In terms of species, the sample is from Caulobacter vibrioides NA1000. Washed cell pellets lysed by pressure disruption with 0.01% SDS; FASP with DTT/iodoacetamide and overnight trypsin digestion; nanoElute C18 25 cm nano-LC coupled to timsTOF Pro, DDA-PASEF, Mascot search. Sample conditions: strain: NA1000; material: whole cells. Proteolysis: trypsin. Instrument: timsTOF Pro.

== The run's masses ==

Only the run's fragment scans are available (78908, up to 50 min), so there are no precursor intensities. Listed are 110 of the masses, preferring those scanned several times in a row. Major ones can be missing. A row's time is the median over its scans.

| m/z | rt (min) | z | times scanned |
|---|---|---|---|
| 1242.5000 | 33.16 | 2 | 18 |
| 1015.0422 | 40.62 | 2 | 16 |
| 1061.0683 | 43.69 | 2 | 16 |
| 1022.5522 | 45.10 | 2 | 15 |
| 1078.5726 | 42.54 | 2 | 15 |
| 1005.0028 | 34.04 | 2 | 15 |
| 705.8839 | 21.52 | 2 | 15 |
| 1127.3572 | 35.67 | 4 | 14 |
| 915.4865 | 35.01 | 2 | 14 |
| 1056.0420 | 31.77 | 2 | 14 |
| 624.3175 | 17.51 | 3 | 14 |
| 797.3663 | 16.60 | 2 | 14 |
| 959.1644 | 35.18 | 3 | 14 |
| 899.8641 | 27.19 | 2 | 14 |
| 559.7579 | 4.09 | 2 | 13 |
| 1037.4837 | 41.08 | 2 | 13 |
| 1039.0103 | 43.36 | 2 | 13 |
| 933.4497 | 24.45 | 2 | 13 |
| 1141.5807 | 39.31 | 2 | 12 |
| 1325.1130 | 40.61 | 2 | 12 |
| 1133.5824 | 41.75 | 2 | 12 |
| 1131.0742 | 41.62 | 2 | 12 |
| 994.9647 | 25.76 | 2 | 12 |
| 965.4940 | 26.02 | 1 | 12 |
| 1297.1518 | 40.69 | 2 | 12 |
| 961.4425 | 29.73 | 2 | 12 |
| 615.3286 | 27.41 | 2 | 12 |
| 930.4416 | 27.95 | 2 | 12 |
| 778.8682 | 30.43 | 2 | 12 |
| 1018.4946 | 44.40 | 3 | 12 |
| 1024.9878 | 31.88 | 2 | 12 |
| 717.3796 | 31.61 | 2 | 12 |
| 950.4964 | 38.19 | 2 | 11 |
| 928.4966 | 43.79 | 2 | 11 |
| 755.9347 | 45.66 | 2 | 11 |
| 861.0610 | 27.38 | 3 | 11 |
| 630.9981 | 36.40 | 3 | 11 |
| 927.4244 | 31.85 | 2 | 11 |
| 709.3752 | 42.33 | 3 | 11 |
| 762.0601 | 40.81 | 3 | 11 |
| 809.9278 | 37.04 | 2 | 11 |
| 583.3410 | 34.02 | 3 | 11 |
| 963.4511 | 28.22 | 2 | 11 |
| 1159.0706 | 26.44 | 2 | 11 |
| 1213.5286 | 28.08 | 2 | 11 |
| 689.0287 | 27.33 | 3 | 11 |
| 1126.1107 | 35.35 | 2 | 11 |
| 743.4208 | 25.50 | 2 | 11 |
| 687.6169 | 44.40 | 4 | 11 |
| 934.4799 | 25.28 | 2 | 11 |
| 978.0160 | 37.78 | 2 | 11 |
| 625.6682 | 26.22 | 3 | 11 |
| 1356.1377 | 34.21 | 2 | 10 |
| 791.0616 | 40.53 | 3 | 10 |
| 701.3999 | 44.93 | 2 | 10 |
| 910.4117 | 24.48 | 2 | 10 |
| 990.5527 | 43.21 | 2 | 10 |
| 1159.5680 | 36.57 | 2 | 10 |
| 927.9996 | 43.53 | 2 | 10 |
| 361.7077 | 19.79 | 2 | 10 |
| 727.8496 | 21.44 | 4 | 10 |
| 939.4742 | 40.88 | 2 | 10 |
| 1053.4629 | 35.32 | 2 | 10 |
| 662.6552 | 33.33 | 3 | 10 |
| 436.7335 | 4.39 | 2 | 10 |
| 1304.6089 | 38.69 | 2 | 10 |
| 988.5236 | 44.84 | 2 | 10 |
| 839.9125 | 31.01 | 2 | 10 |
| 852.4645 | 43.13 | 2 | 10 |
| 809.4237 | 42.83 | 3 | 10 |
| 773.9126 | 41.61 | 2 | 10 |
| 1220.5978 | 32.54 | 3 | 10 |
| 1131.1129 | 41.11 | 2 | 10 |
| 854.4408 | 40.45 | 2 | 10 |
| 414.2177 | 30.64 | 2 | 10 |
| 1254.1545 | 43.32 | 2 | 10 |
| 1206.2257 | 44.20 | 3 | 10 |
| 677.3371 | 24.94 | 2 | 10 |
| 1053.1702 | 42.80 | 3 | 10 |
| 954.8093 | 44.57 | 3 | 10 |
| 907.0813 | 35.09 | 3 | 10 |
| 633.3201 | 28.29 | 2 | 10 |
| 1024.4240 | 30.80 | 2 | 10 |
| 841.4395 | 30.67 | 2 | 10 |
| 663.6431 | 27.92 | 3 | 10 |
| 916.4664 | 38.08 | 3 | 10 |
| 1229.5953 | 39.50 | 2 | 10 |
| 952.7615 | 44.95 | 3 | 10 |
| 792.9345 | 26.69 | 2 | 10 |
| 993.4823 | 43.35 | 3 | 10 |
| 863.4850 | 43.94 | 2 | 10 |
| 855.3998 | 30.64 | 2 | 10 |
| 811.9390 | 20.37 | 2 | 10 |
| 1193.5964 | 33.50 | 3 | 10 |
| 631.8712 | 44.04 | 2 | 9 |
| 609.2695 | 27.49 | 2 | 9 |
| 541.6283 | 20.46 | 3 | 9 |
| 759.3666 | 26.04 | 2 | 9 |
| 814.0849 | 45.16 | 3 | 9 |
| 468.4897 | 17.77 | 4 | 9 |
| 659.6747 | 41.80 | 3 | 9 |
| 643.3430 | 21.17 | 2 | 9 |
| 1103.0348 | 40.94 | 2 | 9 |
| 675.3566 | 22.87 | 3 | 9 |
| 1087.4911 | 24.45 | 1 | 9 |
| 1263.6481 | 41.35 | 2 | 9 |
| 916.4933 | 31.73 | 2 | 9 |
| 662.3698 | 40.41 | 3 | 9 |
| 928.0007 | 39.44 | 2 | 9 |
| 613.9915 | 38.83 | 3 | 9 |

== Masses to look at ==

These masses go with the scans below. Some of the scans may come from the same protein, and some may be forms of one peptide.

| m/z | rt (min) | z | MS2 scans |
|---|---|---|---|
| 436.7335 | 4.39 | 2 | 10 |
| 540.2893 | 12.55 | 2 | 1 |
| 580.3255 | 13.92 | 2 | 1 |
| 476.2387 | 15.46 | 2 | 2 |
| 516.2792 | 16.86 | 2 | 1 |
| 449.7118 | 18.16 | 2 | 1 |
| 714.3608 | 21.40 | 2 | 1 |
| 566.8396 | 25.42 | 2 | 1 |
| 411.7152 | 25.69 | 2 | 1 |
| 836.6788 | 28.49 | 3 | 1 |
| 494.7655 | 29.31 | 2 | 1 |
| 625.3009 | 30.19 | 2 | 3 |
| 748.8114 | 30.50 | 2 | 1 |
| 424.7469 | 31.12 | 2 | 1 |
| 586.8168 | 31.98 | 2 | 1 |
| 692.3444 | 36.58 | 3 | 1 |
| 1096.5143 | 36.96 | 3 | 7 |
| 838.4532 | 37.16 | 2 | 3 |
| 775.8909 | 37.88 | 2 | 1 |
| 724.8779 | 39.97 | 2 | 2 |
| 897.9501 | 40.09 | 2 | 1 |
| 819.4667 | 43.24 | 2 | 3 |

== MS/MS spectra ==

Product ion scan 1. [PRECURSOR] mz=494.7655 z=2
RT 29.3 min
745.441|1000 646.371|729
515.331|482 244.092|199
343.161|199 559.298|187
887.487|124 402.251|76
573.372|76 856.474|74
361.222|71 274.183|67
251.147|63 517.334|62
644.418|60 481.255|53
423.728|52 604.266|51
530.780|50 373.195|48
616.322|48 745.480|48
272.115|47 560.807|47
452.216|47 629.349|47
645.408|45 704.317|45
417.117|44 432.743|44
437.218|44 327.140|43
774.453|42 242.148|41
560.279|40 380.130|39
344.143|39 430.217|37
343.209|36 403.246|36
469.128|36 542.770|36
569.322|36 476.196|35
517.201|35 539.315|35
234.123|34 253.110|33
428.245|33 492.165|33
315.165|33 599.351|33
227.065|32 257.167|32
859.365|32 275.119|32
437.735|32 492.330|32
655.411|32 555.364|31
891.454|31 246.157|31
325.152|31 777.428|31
Proposed peptide: DQVMLQVR
Confidence in the match: 99%
From: Outer membrane pilus secretion channel CpaC (cpaC, A0A0H3CC36)
Fragment assignments: 227.065 -> b2-NH3, 242.148 -> int(LQ), 244.092 -> b2, 274.183 -> y2, 315.165 -> a3, 325.152 -> b3-H2O, 343.161 -> b3, 402.251 -> y3, 515.331 -> y4, 629.349 -> y5-NH3, 646.371 -> y5, 745.441 -> y6, 856.474 -> y7-NH3

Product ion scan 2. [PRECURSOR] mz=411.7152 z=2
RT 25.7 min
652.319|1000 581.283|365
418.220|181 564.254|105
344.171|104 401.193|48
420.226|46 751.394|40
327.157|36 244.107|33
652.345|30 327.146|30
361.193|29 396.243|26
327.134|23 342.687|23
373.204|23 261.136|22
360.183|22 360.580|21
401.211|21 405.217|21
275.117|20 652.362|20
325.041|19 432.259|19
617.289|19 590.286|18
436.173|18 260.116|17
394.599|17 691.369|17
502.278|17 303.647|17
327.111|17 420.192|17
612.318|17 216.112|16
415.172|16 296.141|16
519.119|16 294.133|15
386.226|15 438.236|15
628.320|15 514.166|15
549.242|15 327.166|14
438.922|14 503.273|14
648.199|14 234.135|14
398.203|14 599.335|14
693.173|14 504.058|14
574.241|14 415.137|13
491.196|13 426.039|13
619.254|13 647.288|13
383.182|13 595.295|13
Proposed peptide: AVAYGWR
Confidence in the match: 99%
From: DNA recombination protein RmuC homolog (CCNA_00272, A0A0H3C465)
Fragment assignments: 216.112 -> int(GW-CO), 244.107 -> int(GW), 344.171 -> y2-NH3, 361.193 -> y2, 401.193 -> y3-NH3, 405.217 -> b4, 418.220 -> y3, 564.254 -> y4-NH3, 581.283 -> y4, 652.319 -> y5, 751.394 -> y6

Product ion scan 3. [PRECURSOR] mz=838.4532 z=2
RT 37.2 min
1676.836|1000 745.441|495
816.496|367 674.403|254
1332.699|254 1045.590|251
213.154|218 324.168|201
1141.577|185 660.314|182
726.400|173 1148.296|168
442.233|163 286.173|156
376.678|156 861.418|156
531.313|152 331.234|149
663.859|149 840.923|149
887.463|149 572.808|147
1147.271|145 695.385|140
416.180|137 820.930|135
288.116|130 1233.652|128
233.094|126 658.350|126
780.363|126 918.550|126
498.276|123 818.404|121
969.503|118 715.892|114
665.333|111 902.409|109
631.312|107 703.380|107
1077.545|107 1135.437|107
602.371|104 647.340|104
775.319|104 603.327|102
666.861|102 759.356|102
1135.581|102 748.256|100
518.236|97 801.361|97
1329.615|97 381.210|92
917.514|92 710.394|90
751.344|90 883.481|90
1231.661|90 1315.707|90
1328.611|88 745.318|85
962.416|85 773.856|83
Proposed peptide: IVMTADQTAATLELAK
Confidence in the match: 99%
From: Outer membrane pilus secretion channel CpaC (cpaC, A0A0H3CC36)
Fragment assignments: 331.234 -> y3, 416.180 -> int(TADQ), 498.276 -> b5-H2O, 631.312 -> b6, 658.350 -> y13-NH3^2, 666.861 -> y13^2, 674.403 -> y6, 745.441 -> y7, 759.356 -> b7, 816.496 -> y8, 917.514 -> y9, 1045.590 -> y10, 1231.661 -> y12, 1332.699 -> y13

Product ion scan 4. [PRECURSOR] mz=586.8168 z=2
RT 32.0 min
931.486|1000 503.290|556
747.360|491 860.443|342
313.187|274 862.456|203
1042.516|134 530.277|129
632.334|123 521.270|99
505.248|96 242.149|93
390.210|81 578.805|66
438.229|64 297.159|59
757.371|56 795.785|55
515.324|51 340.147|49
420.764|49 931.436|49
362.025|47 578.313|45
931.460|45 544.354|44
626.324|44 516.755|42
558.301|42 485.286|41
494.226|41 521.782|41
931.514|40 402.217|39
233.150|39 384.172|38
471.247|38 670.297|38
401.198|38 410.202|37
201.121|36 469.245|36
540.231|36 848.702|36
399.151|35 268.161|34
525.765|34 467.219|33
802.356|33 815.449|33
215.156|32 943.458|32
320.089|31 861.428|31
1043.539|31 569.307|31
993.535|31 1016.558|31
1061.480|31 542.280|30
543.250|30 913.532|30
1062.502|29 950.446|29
Proposed peptide: LQALDELSQR
Confidence in the match: 99%
From: CheU protein (cheU, A0A0H3C5F3)
Fragment assignments: 201.121 -> int(LS), 242.149 -> b2, 313.187 -> b3, 390.210 -> y3, 471.247 -> int(LDEL), 485.286 -> y4-H2O, 503.290 -> y4, 521.270 -> y9-H2O^2, 530.277 -> y9^2, 632.334 -> y5, 747.360 -> y6, 860.443 -> y7, 931.486 -> y8, 1042.516 -> y9-NH3

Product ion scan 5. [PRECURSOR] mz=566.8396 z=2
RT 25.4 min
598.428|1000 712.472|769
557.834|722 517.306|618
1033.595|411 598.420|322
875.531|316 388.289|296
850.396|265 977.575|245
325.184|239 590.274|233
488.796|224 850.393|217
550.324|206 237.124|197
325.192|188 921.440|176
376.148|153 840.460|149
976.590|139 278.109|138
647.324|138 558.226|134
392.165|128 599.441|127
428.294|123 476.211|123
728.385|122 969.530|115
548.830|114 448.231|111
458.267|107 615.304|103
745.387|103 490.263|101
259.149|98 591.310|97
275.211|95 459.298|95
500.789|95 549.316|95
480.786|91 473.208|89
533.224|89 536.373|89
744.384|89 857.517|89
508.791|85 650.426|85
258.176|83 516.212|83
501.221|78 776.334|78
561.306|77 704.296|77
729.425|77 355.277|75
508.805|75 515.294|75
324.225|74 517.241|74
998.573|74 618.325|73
Proposed peptide: VGTYNPLLKK
Confidence in the match: 99%
From: Small ribosomal subunit protein bS16 (rpsP, B8GVS9)
Fragment assignments: 275.211 -> y2, 388.289 -> y3, 476.211 -> int(TYNP), 488.796 -> y8^2, 508.791 -> y9-NH3^2, 517.241 -> b5-H2O, 517.306 -> y9^2, 557.834 -> precursor-H2O^2, 598.428 -> y5, 712.472 -> y6, 745.387 -> b7, 840.460 -> b8-H2O, 875.531 -> y7, 969.530 -> b9-NH3, 976.590 -> y8, 1033.595 -> y9

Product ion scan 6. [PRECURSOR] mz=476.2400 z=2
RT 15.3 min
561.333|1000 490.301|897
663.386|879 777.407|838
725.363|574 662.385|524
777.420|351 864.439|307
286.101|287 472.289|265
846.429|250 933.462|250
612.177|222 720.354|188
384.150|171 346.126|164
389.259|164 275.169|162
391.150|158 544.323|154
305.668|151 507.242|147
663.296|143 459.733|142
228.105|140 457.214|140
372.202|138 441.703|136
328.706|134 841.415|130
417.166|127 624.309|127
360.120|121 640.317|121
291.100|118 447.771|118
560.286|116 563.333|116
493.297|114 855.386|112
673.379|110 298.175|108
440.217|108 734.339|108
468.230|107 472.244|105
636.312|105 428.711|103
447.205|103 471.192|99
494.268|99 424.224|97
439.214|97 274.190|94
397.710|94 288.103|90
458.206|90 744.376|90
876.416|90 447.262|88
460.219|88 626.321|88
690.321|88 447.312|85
Proposed peptide: SSDTATTLR
Confidence in the match: 99%
From: YCII-related domain protein (CCNA_00394, A0A0H3C3I1)
Fragment assignments: 391.150 -> b4, 472.289 -> y4-H2O, 490.301 -> y4, 561.333 -> y5, 662.385 -> y6, 777.407 -> y7, 846.429 -> y8-H2O, 864.439 -> y8

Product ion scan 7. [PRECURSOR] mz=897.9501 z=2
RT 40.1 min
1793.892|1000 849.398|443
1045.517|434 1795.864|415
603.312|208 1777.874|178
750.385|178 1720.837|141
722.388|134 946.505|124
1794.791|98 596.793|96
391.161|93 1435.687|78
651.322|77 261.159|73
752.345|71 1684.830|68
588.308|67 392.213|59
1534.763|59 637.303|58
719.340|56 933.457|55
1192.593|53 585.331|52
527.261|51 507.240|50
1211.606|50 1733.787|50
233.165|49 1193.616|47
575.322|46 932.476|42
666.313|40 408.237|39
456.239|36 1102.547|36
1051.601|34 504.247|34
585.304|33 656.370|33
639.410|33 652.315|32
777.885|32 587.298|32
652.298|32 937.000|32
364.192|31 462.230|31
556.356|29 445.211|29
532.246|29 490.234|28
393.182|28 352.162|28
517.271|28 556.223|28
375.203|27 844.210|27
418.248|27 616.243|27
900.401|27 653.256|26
Proposed peptide: FLVGGEFPVPTGSDTSGK
Confidence in the match: 90%
From: Outer membrane pilus secretion channel CpaC (cpaC, A0A0H3CC36)
Fragment assignments: 233.165 -> a2, 261.159 -> b2, 391.161 -> int(GGEF), 392.213 -> y4, 507.240 -> y5, 575.322 -> a6, 585.304 -> b6-H2O, 596.793 -> y12^2, 603.312 -> b6, 652.315 -> y13-H2O^2, 722.388 -> a7, 750.385 -> b7, 752.345 -> y8, 849.398 -> y9, 946.505 -> b9, 1045.517 -> y11, 1192.593 -> y12, 1435.687 -> y15, 1534.763 -> y16

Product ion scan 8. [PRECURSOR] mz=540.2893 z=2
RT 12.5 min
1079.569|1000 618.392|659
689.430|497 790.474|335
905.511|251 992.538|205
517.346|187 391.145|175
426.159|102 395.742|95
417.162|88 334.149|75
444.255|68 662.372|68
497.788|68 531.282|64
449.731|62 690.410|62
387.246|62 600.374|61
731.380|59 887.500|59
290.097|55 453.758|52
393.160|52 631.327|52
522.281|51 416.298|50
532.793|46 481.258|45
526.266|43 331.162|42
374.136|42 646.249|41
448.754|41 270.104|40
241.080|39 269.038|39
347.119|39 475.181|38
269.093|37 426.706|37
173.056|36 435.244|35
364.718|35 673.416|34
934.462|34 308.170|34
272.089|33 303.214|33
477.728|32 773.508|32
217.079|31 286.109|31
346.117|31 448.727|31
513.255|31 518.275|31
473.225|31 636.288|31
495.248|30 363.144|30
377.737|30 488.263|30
Compared with scan 6, this peptide measures about 128.10 Da heavier. Recurring here: that scan's b4. Moved by the same mass: that scan's y4 to 618.392 (y5 here), y5 to 689.430 (y6 here), y6 to 790.474 (y7 here), y7 to 905.511 (y8 here), y8 to 992.538 (y9 here).
Proposed peptide: SSDTATTLRK
Confidence in the match: 99%
From: YCII-related domain protein (CCNA_00394, A0A0H3C3I1)
Fragment assignments: 272.089 -> b3-H2O, 290.097 -> b3, 303.214 -> y2, 391.145 -> b4, 395.742 -> y7^2, 416.298 -> y3, 444.255 -> y8-H2O^2, 488.263 -> y9-NH3^2, 517.346 -> y4, 531.282 -> precursor-H2O^2, 600.374 -> y5-H2O, 618.392 -> y5, 689.430 -> y6, 790.474 -> y7, 887.500 -> y8-H2O, 905.511 -> y8, 992.538 -> y9, 1079.569 -> precursor

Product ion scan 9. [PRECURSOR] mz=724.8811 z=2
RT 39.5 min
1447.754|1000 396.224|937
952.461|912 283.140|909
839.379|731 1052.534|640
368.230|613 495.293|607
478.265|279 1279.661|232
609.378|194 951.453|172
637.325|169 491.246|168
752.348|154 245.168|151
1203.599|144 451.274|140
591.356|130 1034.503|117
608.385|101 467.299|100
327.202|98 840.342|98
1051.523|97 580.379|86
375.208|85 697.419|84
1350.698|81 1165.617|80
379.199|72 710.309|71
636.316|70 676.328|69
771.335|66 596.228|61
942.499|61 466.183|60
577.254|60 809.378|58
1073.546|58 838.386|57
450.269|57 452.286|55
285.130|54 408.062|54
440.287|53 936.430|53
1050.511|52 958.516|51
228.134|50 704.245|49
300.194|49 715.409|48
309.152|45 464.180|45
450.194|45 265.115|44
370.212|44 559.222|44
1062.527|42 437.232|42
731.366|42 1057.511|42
Proposed peptide: unidentified

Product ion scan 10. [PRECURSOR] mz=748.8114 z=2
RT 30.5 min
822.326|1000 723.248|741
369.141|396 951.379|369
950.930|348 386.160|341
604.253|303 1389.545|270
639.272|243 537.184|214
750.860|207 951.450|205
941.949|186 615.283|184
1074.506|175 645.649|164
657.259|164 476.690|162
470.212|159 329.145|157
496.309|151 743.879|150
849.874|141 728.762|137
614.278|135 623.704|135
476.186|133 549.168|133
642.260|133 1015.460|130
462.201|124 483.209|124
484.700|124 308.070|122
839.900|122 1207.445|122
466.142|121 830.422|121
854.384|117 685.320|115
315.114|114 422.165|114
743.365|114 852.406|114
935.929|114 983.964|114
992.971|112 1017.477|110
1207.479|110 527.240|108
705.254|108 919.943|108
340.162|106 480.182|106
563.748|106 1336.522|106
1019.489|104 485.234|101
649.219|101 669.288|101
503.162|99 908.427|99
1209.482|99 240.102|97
Proposed peptide: M[Oxidation]C[Carbamidomethyl]ASAWVEQQEAA
Confidence in the match: 99%
From: Glycine--tRNA ligase alpha subunit (glyQ, B8H516)
Fragment assignments: 308.070 -> b2, 329.145 -> int(QEA), 466.142 -> b4, 485.234 -> int(VEQQ), 537.184 -> b5, 705.254 -> b6-H2O, 723.248 -> b6, 822.326 -> b7, 951.379 -> b8, 1207.479 -> b10, 1336.522 -> b11, 1389.545 -> b12-H2O

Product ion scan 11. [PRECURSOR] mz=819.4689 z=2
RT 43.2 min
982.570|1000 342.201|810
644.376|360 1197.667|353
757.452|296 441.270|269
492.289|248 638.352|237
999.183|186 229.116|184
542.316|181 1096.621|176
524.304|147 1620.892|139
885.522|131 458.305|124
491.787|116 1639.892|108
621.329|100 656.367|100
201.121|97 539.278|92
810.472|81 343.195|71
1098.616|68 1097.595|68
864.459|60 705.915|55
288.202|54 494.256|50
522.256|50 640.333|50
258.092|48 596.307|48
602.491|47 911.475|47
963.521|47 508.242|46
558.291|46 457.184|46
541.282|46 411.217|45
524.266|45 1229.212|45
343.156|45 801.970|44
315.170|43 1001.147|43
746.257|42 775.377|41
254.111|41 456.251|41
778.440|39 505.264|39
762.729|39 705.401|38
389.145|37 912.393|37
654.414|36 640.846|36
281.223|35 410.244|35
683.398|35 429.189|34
Proposed peptide: DLLVTNPQIADAVLR
Confidence in the match: 99%
From: Outer membrane pilus secretion channel CpaC (cpaC, A0A0H3CC36)
Fragment assignments: 201.121 -> a2, 229.116 -> b2, 288.202 -> y2, 342.201 -> b3, 441.270 -> b4, 458.305 -> y4, 491.787 -> y9^2, 524.304 -> b5-H2O, 542.316 -> b5, 638.352 -> b6-H2O, 644.376 -> y6, 656.367 -> b6, 705.401 -> y13^2, 757.452 -> y7, 810.472 -> precursor-H2O^2, 864.459 -> b8-NH3, 885.522 -> y8, 982.570 -> y9, 1096.621 -> y10, 1197.667 -> y11

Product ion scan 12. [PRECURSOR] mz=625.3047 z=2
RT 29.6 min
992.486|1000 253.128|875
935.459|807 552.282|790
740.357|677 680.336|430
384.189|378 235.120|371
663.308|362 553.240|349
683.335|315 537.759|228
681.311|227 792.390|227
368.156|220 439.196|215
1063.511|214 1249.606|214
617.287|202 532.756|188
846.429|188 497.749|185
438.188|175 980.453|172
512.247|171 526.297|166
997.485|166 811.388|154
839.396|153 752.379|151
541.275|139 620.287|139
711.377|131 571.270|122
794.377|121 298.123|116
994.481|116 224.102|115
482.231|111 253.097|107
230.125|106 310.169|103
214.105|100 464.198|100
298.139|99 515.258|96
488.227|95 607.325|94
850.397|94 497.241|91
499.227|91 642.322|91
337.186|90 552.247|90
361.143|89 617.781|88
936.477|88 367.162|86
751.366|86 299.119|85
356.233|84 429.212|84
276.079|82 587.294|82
Proposed peptide: WAGPSAQIADPH
Confidence in the match: 99%
From: Rhomboid family protease (CCNA_02710, A0A0H3CBB7)
Fragment assignments: 230.125 -> a2, 235.120 -> y2-H2O, 253.128 -> y2, 368.156 -> y3, 384.189 -> int(PSAQ), 439.196 -> y4, 488.227 -> y10-NH3^2, 499.227 -> b5, 552.247 -> b6-H2O, 552.282 -> y5, 663.308 -> y6-NH3, 680.336 -> y6, 681.311 -> b7-NH3, 751.366 -> y7, 794.377 -> b8-NH3, 935.459 -> y9, 980.453 -> b10-NH3, 992.486 -> y10, 997.485 -> b10, 1063.511 -> y11

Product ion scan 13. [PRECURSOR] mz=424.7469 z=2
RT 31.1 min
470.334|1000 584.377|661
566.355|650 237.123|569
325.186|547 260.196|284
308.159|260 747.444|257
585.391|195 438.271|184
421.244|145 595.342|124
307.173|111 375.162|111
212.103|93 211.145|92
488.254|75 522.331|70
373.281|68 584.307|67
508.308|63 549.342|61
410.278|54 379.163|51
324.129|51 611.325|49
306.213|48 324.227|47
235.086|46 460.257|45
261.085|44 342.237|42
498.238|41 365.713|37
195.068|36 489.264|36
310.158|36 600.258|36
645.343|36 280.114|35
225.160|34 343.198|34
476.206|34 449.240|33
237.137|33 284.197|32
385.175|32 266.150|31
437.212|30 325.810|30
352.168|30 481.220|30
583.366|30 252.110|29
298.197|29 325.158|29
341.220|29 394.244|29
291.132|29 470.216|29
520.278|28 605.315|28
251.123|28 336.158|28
Proposed peptide: TYNPLLK
Confidence in the match: 95%
From: Small ribosomal subunit protein bS16 (rpsP, B8GVS9)
Fragment assignments: 211.145 -> int(PL), 212.103 -> int(NP), 237.123 -> a2, 260.196 -> y2, 324.227 -> int(PLL), 325.186 -> int(NPL), 365.713 -> y6-NH3^2, 373.281 -> y3, 379.163 -> b3, 438.271 -> int(NPLL), 470.334 -> y4, 476.206 -> b4, 488.254 -> int(YNPL), 584.377 -> y5, 747.444 -> y6

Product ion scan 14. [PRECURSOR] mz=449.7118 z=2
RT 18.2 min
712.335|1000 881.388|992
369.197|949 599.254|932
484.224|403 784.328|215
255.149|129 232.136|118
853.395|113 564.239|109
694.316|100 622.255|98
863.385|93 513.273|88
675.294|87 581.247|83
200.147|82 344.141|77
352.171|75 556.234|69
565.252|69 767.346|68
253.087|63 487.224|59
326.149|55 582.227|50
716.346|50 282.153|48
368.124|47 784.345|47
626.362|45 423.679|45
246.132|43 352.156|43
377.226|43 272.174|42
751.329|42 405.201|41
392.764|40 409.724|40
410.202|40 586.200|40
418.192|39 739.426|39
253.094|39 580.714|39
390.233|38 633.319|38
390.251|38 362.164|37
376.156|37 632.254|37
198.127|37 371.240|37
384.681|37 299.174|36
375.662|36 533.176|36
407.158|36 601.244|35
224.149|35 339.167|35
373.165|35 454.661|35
Proposed peptide: WLDDHGR
Confidence in the match: 99%
From: Spx/MgsR-related protein (CCNA_01714, A0A0H3CA40)
Fragment assignments: 232.136 -> y2, 253.094 -> int(DH), 272.174 -> a2, 344.141 -> int(LDD), 352.171 -> y3-NH3, 369.197 -> y3, 484.224 -> y4, 581.247 -> y5-H2O, 582.227 -> y5-NH3, 599.254 -> y5, 694.316 -> y6-H2O, 712.335 -> y6

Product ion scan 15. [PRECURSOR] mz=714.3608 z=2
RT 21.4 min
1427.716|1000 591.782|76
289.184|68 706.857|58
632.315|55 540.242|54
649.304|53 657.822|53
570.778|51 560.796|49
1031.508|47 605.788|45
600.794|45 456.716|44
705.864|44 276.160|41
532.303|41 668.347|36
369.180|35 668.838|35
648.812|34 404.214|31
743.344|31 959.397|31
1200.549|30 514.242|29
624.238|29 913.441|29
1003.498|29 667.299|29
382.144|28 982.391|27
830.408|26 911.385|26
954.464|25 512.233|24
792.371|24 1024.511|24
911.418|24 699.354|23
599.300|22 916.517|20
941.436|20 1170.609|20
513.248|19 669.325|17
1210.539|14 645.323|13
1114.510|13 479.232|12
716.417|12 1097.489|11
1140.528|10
Proposed peptide: LPDADRQDLDAAK
Confidence in the match: 99%
From: Spx/MgsR-related protein (CCNA_01714, A0A0H3CA40)
Fragment assignments: 289.184 -> y3, 404.214 -> y4, 512.233 -> b5, 605.788 -> b11^2, 632.315 -> y6, 648.812 -> y12-H2O^2, 649.304 -> y12-NH3^2, 657.822 -> y12^2, 668.347 -> b6, 743.344 -> y7-NH3, 911.418 -> b8, 1024.511 -> b9, 1031.508 -> y9, 1200.549 -> y11-NH3, 1427.716 -> precursor

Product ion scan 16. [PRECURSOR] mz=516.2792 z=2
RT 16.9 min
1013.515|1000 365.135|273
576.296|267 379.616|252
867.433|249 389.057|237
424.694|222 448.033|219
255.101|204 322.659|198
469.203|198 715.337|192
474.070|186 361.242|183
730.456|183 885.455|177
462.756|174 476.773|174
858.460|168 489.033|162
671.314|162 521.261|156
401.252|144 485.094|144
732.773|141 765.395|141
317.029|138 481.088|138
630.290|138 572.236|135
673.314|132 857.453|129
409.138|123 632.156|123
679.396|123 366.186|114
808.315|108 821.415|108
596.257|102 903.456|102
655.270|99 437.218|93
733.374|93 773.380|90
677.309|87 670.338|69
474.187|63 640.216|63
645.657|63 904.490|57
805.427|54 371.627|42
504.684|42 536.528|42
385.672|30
Proposed peptide: DDANRVTLK
Confidence in the match: 90%
From: Small ribosomal subunit protein bS16 (rpsP, B8GVS9)
Fragment assignments: 361.242 -> y3, 401.252 -> y7^2, 572.236 -> b5, 671.314 -> b6, 730.456 -> y6, 857.453 -> a8, 867.433 -> b8-H2O, 885.455 -> b8

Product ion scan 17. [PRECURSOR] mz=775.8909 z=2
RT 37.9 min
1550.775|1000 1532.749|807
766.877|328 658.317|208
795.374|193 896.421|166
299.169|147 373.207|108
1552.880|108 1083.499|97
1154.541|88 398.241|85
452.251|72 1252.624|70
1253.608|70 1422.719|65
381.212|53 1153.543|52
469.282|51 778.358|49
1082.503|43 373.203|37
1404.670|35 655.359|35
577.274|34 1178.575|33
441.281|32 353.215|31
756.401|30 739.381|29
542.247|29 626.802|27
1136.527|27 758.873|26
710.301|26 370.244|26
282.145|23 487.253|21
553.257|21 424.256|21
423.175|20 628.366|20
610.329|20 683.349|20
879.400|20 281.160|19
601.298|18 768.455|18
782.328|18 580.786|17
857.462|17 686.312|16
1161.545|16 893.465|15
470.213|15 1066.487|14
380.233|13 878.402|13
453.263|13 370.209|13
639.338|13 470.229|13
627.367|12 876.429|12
Proposed peptide: QGLVAWTHGNNPEK
Confidence in the match: 99%
From: Small ribosomal subunit protein bS16 (rpsP, B8GVS9)
Fragment assignments: 281.160 -> b3-H2O, 282.145 -> b3-NH3, 299.169 -> b3, 370.244 -> a4, 373.207 -> y3, 380.233 -> b4-H2O, 381.212 -> b4-NH3, 398.241 -> b4, 423.175 -> int(HGNN), 441.281 -> a5, 452.251 -> b5-NH3, 469.282 -> b5, 470.229 -> y4-NH3, 487.253 -> y4, 577.274 -> y10^2, 580.786 -> b11-H2O^2, 601.298 -> y5, 626.802 -> y11^2, 655.359 -> b6, 658.317 -> y6, 683.349 -> y12^2, 739.381 -> b7-NH3, 756.401 -> b7, 766.877 -> precursor-H2O^2, 778.358 -> y7-NH3, 795.374 -> y7, 876.429 -> b8-NH3, 878.402 -> y8-H2O, 879.400 -> y8-NH3, 893.465 -> b8, 896.421 -> y8, 1082.503 -> y9, 1136.527 -> y10-NH3, 1153.543 -> y10, 1161.545 -> b11-NH3, 1178.575 -> b11, 1252.624 -> y11, 1404.670 -> b13, 1422.719 -> y13, 1550.775 -> precursor

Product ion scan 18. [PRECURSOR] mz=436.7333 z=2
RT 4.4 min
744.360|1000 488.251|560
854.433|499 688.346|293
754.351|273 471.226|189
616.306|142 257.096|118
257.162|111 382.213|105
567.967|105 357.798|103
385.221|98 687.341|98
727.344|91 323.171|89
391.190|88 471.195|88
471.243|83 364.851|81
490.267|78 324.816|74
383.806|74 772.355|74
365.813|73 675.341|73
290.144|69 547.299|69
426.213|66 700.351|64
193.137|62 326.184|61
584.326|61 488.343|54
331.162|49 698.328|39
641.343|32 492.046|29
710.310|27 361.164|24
Proposed peptide: KGAQPTDR
Confidence in the match: 99%
From: Small ribosomal subunit protein bS16 (rpsP, B8GVS9)
Fragment assignments: 257.162 -> b3, 290.144 -> y2, 385.221 -> b4, 391.190 -> y3, 471.226 -> y4-NH3, 488.251 -> y4, 616.306 -> y5, 687.341 -> y6, 727.344 -> y7-NH3, 744.360 -> y7

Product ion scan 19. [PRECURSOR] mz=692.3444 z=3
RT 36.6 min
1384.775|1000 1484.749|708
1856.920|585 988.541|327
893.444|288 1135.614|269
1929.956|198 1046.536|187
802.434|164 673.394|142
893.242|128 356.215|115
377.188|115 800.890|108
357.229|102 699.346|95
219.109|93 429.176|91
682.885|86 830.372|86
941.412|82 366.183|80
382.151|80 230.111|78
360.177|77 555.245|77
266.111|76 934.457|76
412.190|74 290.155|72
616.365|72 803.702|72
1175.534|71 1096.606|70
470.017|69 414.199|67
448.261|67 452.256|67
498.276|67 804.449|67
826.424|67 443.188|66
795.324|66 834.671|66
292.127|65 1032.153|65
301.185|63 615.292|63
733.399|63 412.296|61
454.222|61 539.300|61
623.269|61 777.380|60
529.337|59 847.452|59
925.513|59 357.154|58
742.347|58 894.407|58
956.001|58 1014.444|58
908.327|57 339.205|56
Proposed peptide: FAASVDPDHFSVEGSGVVVR
Confidence in the match: 90%
From: TonB-dependent receptor (CCNA_02895, A0A0H3CBQ7)
Fragment assignments: 219.109 -> b2, 290.155 -> b3, 377.188 -> b4, 529.337 -> y5, 673.394 -> y7, 802.434 -> y8, 893.444 -> y17^2, 988.541 -> y10, 1135.614 -> y11, 1484.749 -> y14, 1856.920 -> y18

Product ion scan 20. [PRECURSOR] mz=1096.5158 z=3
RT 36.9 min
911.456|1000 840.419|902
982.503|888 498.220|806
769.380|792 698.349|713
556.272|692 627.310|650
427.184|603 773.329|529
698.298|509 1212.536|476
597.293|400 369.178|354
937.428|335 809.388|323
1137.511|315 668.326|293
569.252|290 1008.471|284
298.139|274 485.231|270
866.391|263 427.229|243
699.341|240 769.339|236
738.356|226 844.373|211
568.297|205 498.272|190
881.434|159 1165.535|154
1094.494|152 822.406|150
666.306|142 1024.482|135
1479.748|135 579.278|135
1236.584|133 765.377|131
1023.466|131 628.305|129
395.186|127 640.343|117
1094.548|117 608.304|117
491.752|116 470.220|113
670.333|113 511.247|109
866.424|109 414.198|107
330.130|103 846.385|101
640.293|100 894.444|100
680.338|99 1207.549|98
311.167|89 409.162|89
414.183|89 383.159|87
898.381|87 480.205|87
Proposed peptide: AAAAEAAAAAAAAPAVEEAPAEEAPAAEAPAEEAAEG
Confidence in the match: 90%
From: Small ribosomal subunit protein bS16 (rpsP, B8GVS9)
Fragment assignments: 298.139 -> int(EAP), 330.130 -> int(EEA), 369.178 -> int(EAPA), 414.198 -> b5, 427.184 -> int(EEAP), 485.231 -> b6, 498.220 -> int(PAEEA), 556.272 -> b7, 569.252 -> int(PAEEAA), 627.310 -> b8, 680.338 -> b9-H2O, 698.349 -> b9, 769.380 -> b10, 773.329 -> y8, 822.406 -> b11-H2O, 840.419 -> b11, 844.373 -> y9, 911.456 -> b12, 982.503 -> b13, 1212.536 -> y13

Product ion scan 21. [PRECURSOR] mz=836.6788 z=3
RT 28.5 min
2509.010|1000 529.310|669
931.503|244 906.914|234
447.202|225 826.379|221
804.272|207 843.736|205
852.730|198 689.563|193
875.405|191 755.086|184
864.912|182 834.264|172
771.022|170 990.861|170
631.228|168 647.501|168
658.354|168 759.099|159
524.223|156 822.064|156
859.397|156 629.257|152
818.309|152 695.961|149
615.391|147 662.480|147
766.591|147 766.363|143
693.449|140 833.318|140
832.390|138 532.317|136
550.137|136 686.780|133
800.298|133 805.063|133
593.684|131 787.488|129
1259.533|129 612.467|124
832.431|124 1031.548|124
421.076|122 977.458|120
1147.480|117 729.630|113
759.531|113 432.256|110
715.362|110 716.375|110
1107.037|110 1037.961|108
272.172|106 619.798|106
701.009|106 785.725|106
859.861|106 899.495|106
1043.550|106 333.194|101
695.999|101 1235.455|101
Proposed peptide: GC[Carbamidomethyl]GC[Carbamidomethyl]DFHPVQVC[Carbamidomethyl]SEC[Carbamidomethyl]GEPVSAR
Confidence in the match: 90%
From: MarR-family transcriptional regulator (CCNA_00682, A0A0H3C5C3)
Fragment assignments: 333.194 -> y3, 432.256 -> y4, 529.310 -> y5, 550.137 -> b5, 629.257 -> b11^2, 658.354 -> y6, 715.362 -> y7, 834.264 -> b7, 875.405 -> y8

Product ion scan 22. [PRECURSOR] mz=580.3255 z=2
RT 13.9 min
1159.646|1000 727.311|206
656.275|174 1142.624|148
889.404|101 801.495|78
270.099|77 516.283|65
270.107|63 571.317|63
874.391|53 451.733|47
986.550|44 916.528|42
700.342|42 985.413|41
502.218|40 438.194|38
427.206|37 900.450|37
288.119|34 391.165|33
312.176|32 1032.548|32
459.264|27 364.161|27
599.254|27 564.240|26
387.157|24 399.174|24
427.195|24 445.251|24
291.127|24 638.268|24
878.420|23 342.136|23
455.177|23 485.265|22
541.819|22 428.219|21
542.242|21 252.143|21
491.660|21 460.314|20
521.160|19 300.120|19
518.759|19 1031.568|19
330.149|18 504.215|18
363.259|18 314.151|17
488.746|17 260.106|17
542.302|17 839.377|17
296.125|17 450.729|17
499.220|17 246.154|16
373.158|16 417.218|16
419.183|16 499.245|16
Proposed peptide: KDDANRVTLK
Confidence in the match: 90%
From: Small ribosomal subunit protein bS16 (rpsP, B8GVS9)
Fragment assignments: 342.136 -> b3-NH3, 450.729 -> b8^2, 460.314 -> y4, 516.283 -> y9^2, 571.317 -> precursor-H2O^2, 700.342 -> b6, 801.495 -> y7, 900.450 -> b8, 916.528 -> y8, 1031.568 -> y9, 1159.646 -> precursor

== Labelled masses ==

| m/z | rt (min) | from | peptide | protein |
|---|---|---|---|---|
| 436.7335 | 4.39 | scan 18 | KGAQPTDR | rpsP |
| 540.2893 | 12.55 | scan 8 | SSDTATTLRK | YCII-related domain protein (A0A0H3C3I1) |
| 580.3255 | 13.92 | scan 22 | KDDANRVTLK | rpsP |
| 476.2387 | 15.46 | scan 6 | SSDTATTLR | YCII-related domain protein (A0A0H3C3I1) |
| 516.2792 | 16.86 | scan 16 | DDANRVTLK | rpsP |
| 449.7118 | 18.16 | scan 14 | WLDDHGR | Spx/MgsR-related protein (A0A0H3CA40) |
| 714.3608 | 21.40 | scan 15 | LPDADRQDLDAAK | Spx/MgsR-related protein (A0A0H3CA40) |
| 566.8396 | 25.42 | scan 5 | VGTYNPLLKK | rpsP |
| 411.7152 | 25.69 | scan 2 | AVAYGWR | DNA recombination protein RmuC homolog (A0A0H3C465) |
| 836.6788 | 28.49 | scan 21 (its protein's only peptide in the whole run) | GC[Carbamidomethyl]GC[Carbamidomethyl]DFHPVQVC[Carbamidomethyl]SEC[Carbamidomethyl]GEPVSAR | MarR-family transcriptional regulator (A0A0H3C5C3) (rests on one peptide) |
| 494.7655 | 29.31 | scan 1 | DQVMLQVR | cpaC |
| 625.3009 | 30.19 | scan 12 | WAGPSAQIADPH | Rhomboid family protease (A0A0H3CBB7) |
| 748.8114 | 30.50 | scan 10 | M[Oxidation]C[Carbamidomethyl]ASAWVEQQEAA | glyQ |
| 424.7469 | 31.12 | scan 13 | TYNPLLK | rpsP |
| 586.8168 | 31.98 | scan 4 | LQALDELSQR | cheU |
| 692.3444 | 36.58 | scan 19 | FAASVDPDHFSVEGSGVVVR | TonB-dependent receptor (A0A0H3CBQ7) |
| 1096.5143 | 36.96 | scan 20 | AAAAEAAAAAAAAPAVEEAPAEEAPAAEAPAEEAAEG | rpsP |
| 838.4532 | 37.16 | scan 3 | IVMTADQTAATLELAK | cpaC |
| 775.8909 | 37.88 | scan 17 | QGLVAWTHGNNPEK | rpsP |
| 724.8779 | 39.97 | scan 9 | unknown | - |
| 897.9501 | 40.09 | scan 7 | FLVGGEFPVPTGSDTSGK | cpaC |
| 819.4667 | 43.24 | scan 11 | DLLVTNPQIADAVLR | cpaC |

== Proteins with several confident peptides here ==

- Scans 1, 3, 7 and 11: 4 peptides of Outer membrane pilus secretion channel CpaC (cpaC, A0A0H3CC36). These scans cover residues 77-92, 106-120, 222-229 and 362-379 of its 560 residues.
- Scans 5, 13, 16, 17, 18, 20 and 22: 7 peptides of Small ribosomal subunit protein bS16 (rpsP, B8GVS9). These scans cover residues 36-54, 64-71, 79-92 and 129-165 of its 165 residues.
- Scans 6 and 8: 2 peptides of YCII-related domain protein (CCNA_00394, A0A0H3C3I1). These scans cover residues 50-59 of its 116 residues.
- Scans 14 and 15: 2 peptides of Spx/MgsR-related protein (CCNA_01714, A0A0H3CA40). These scans cover residues 20-26 and 66-78 of its 115 residues.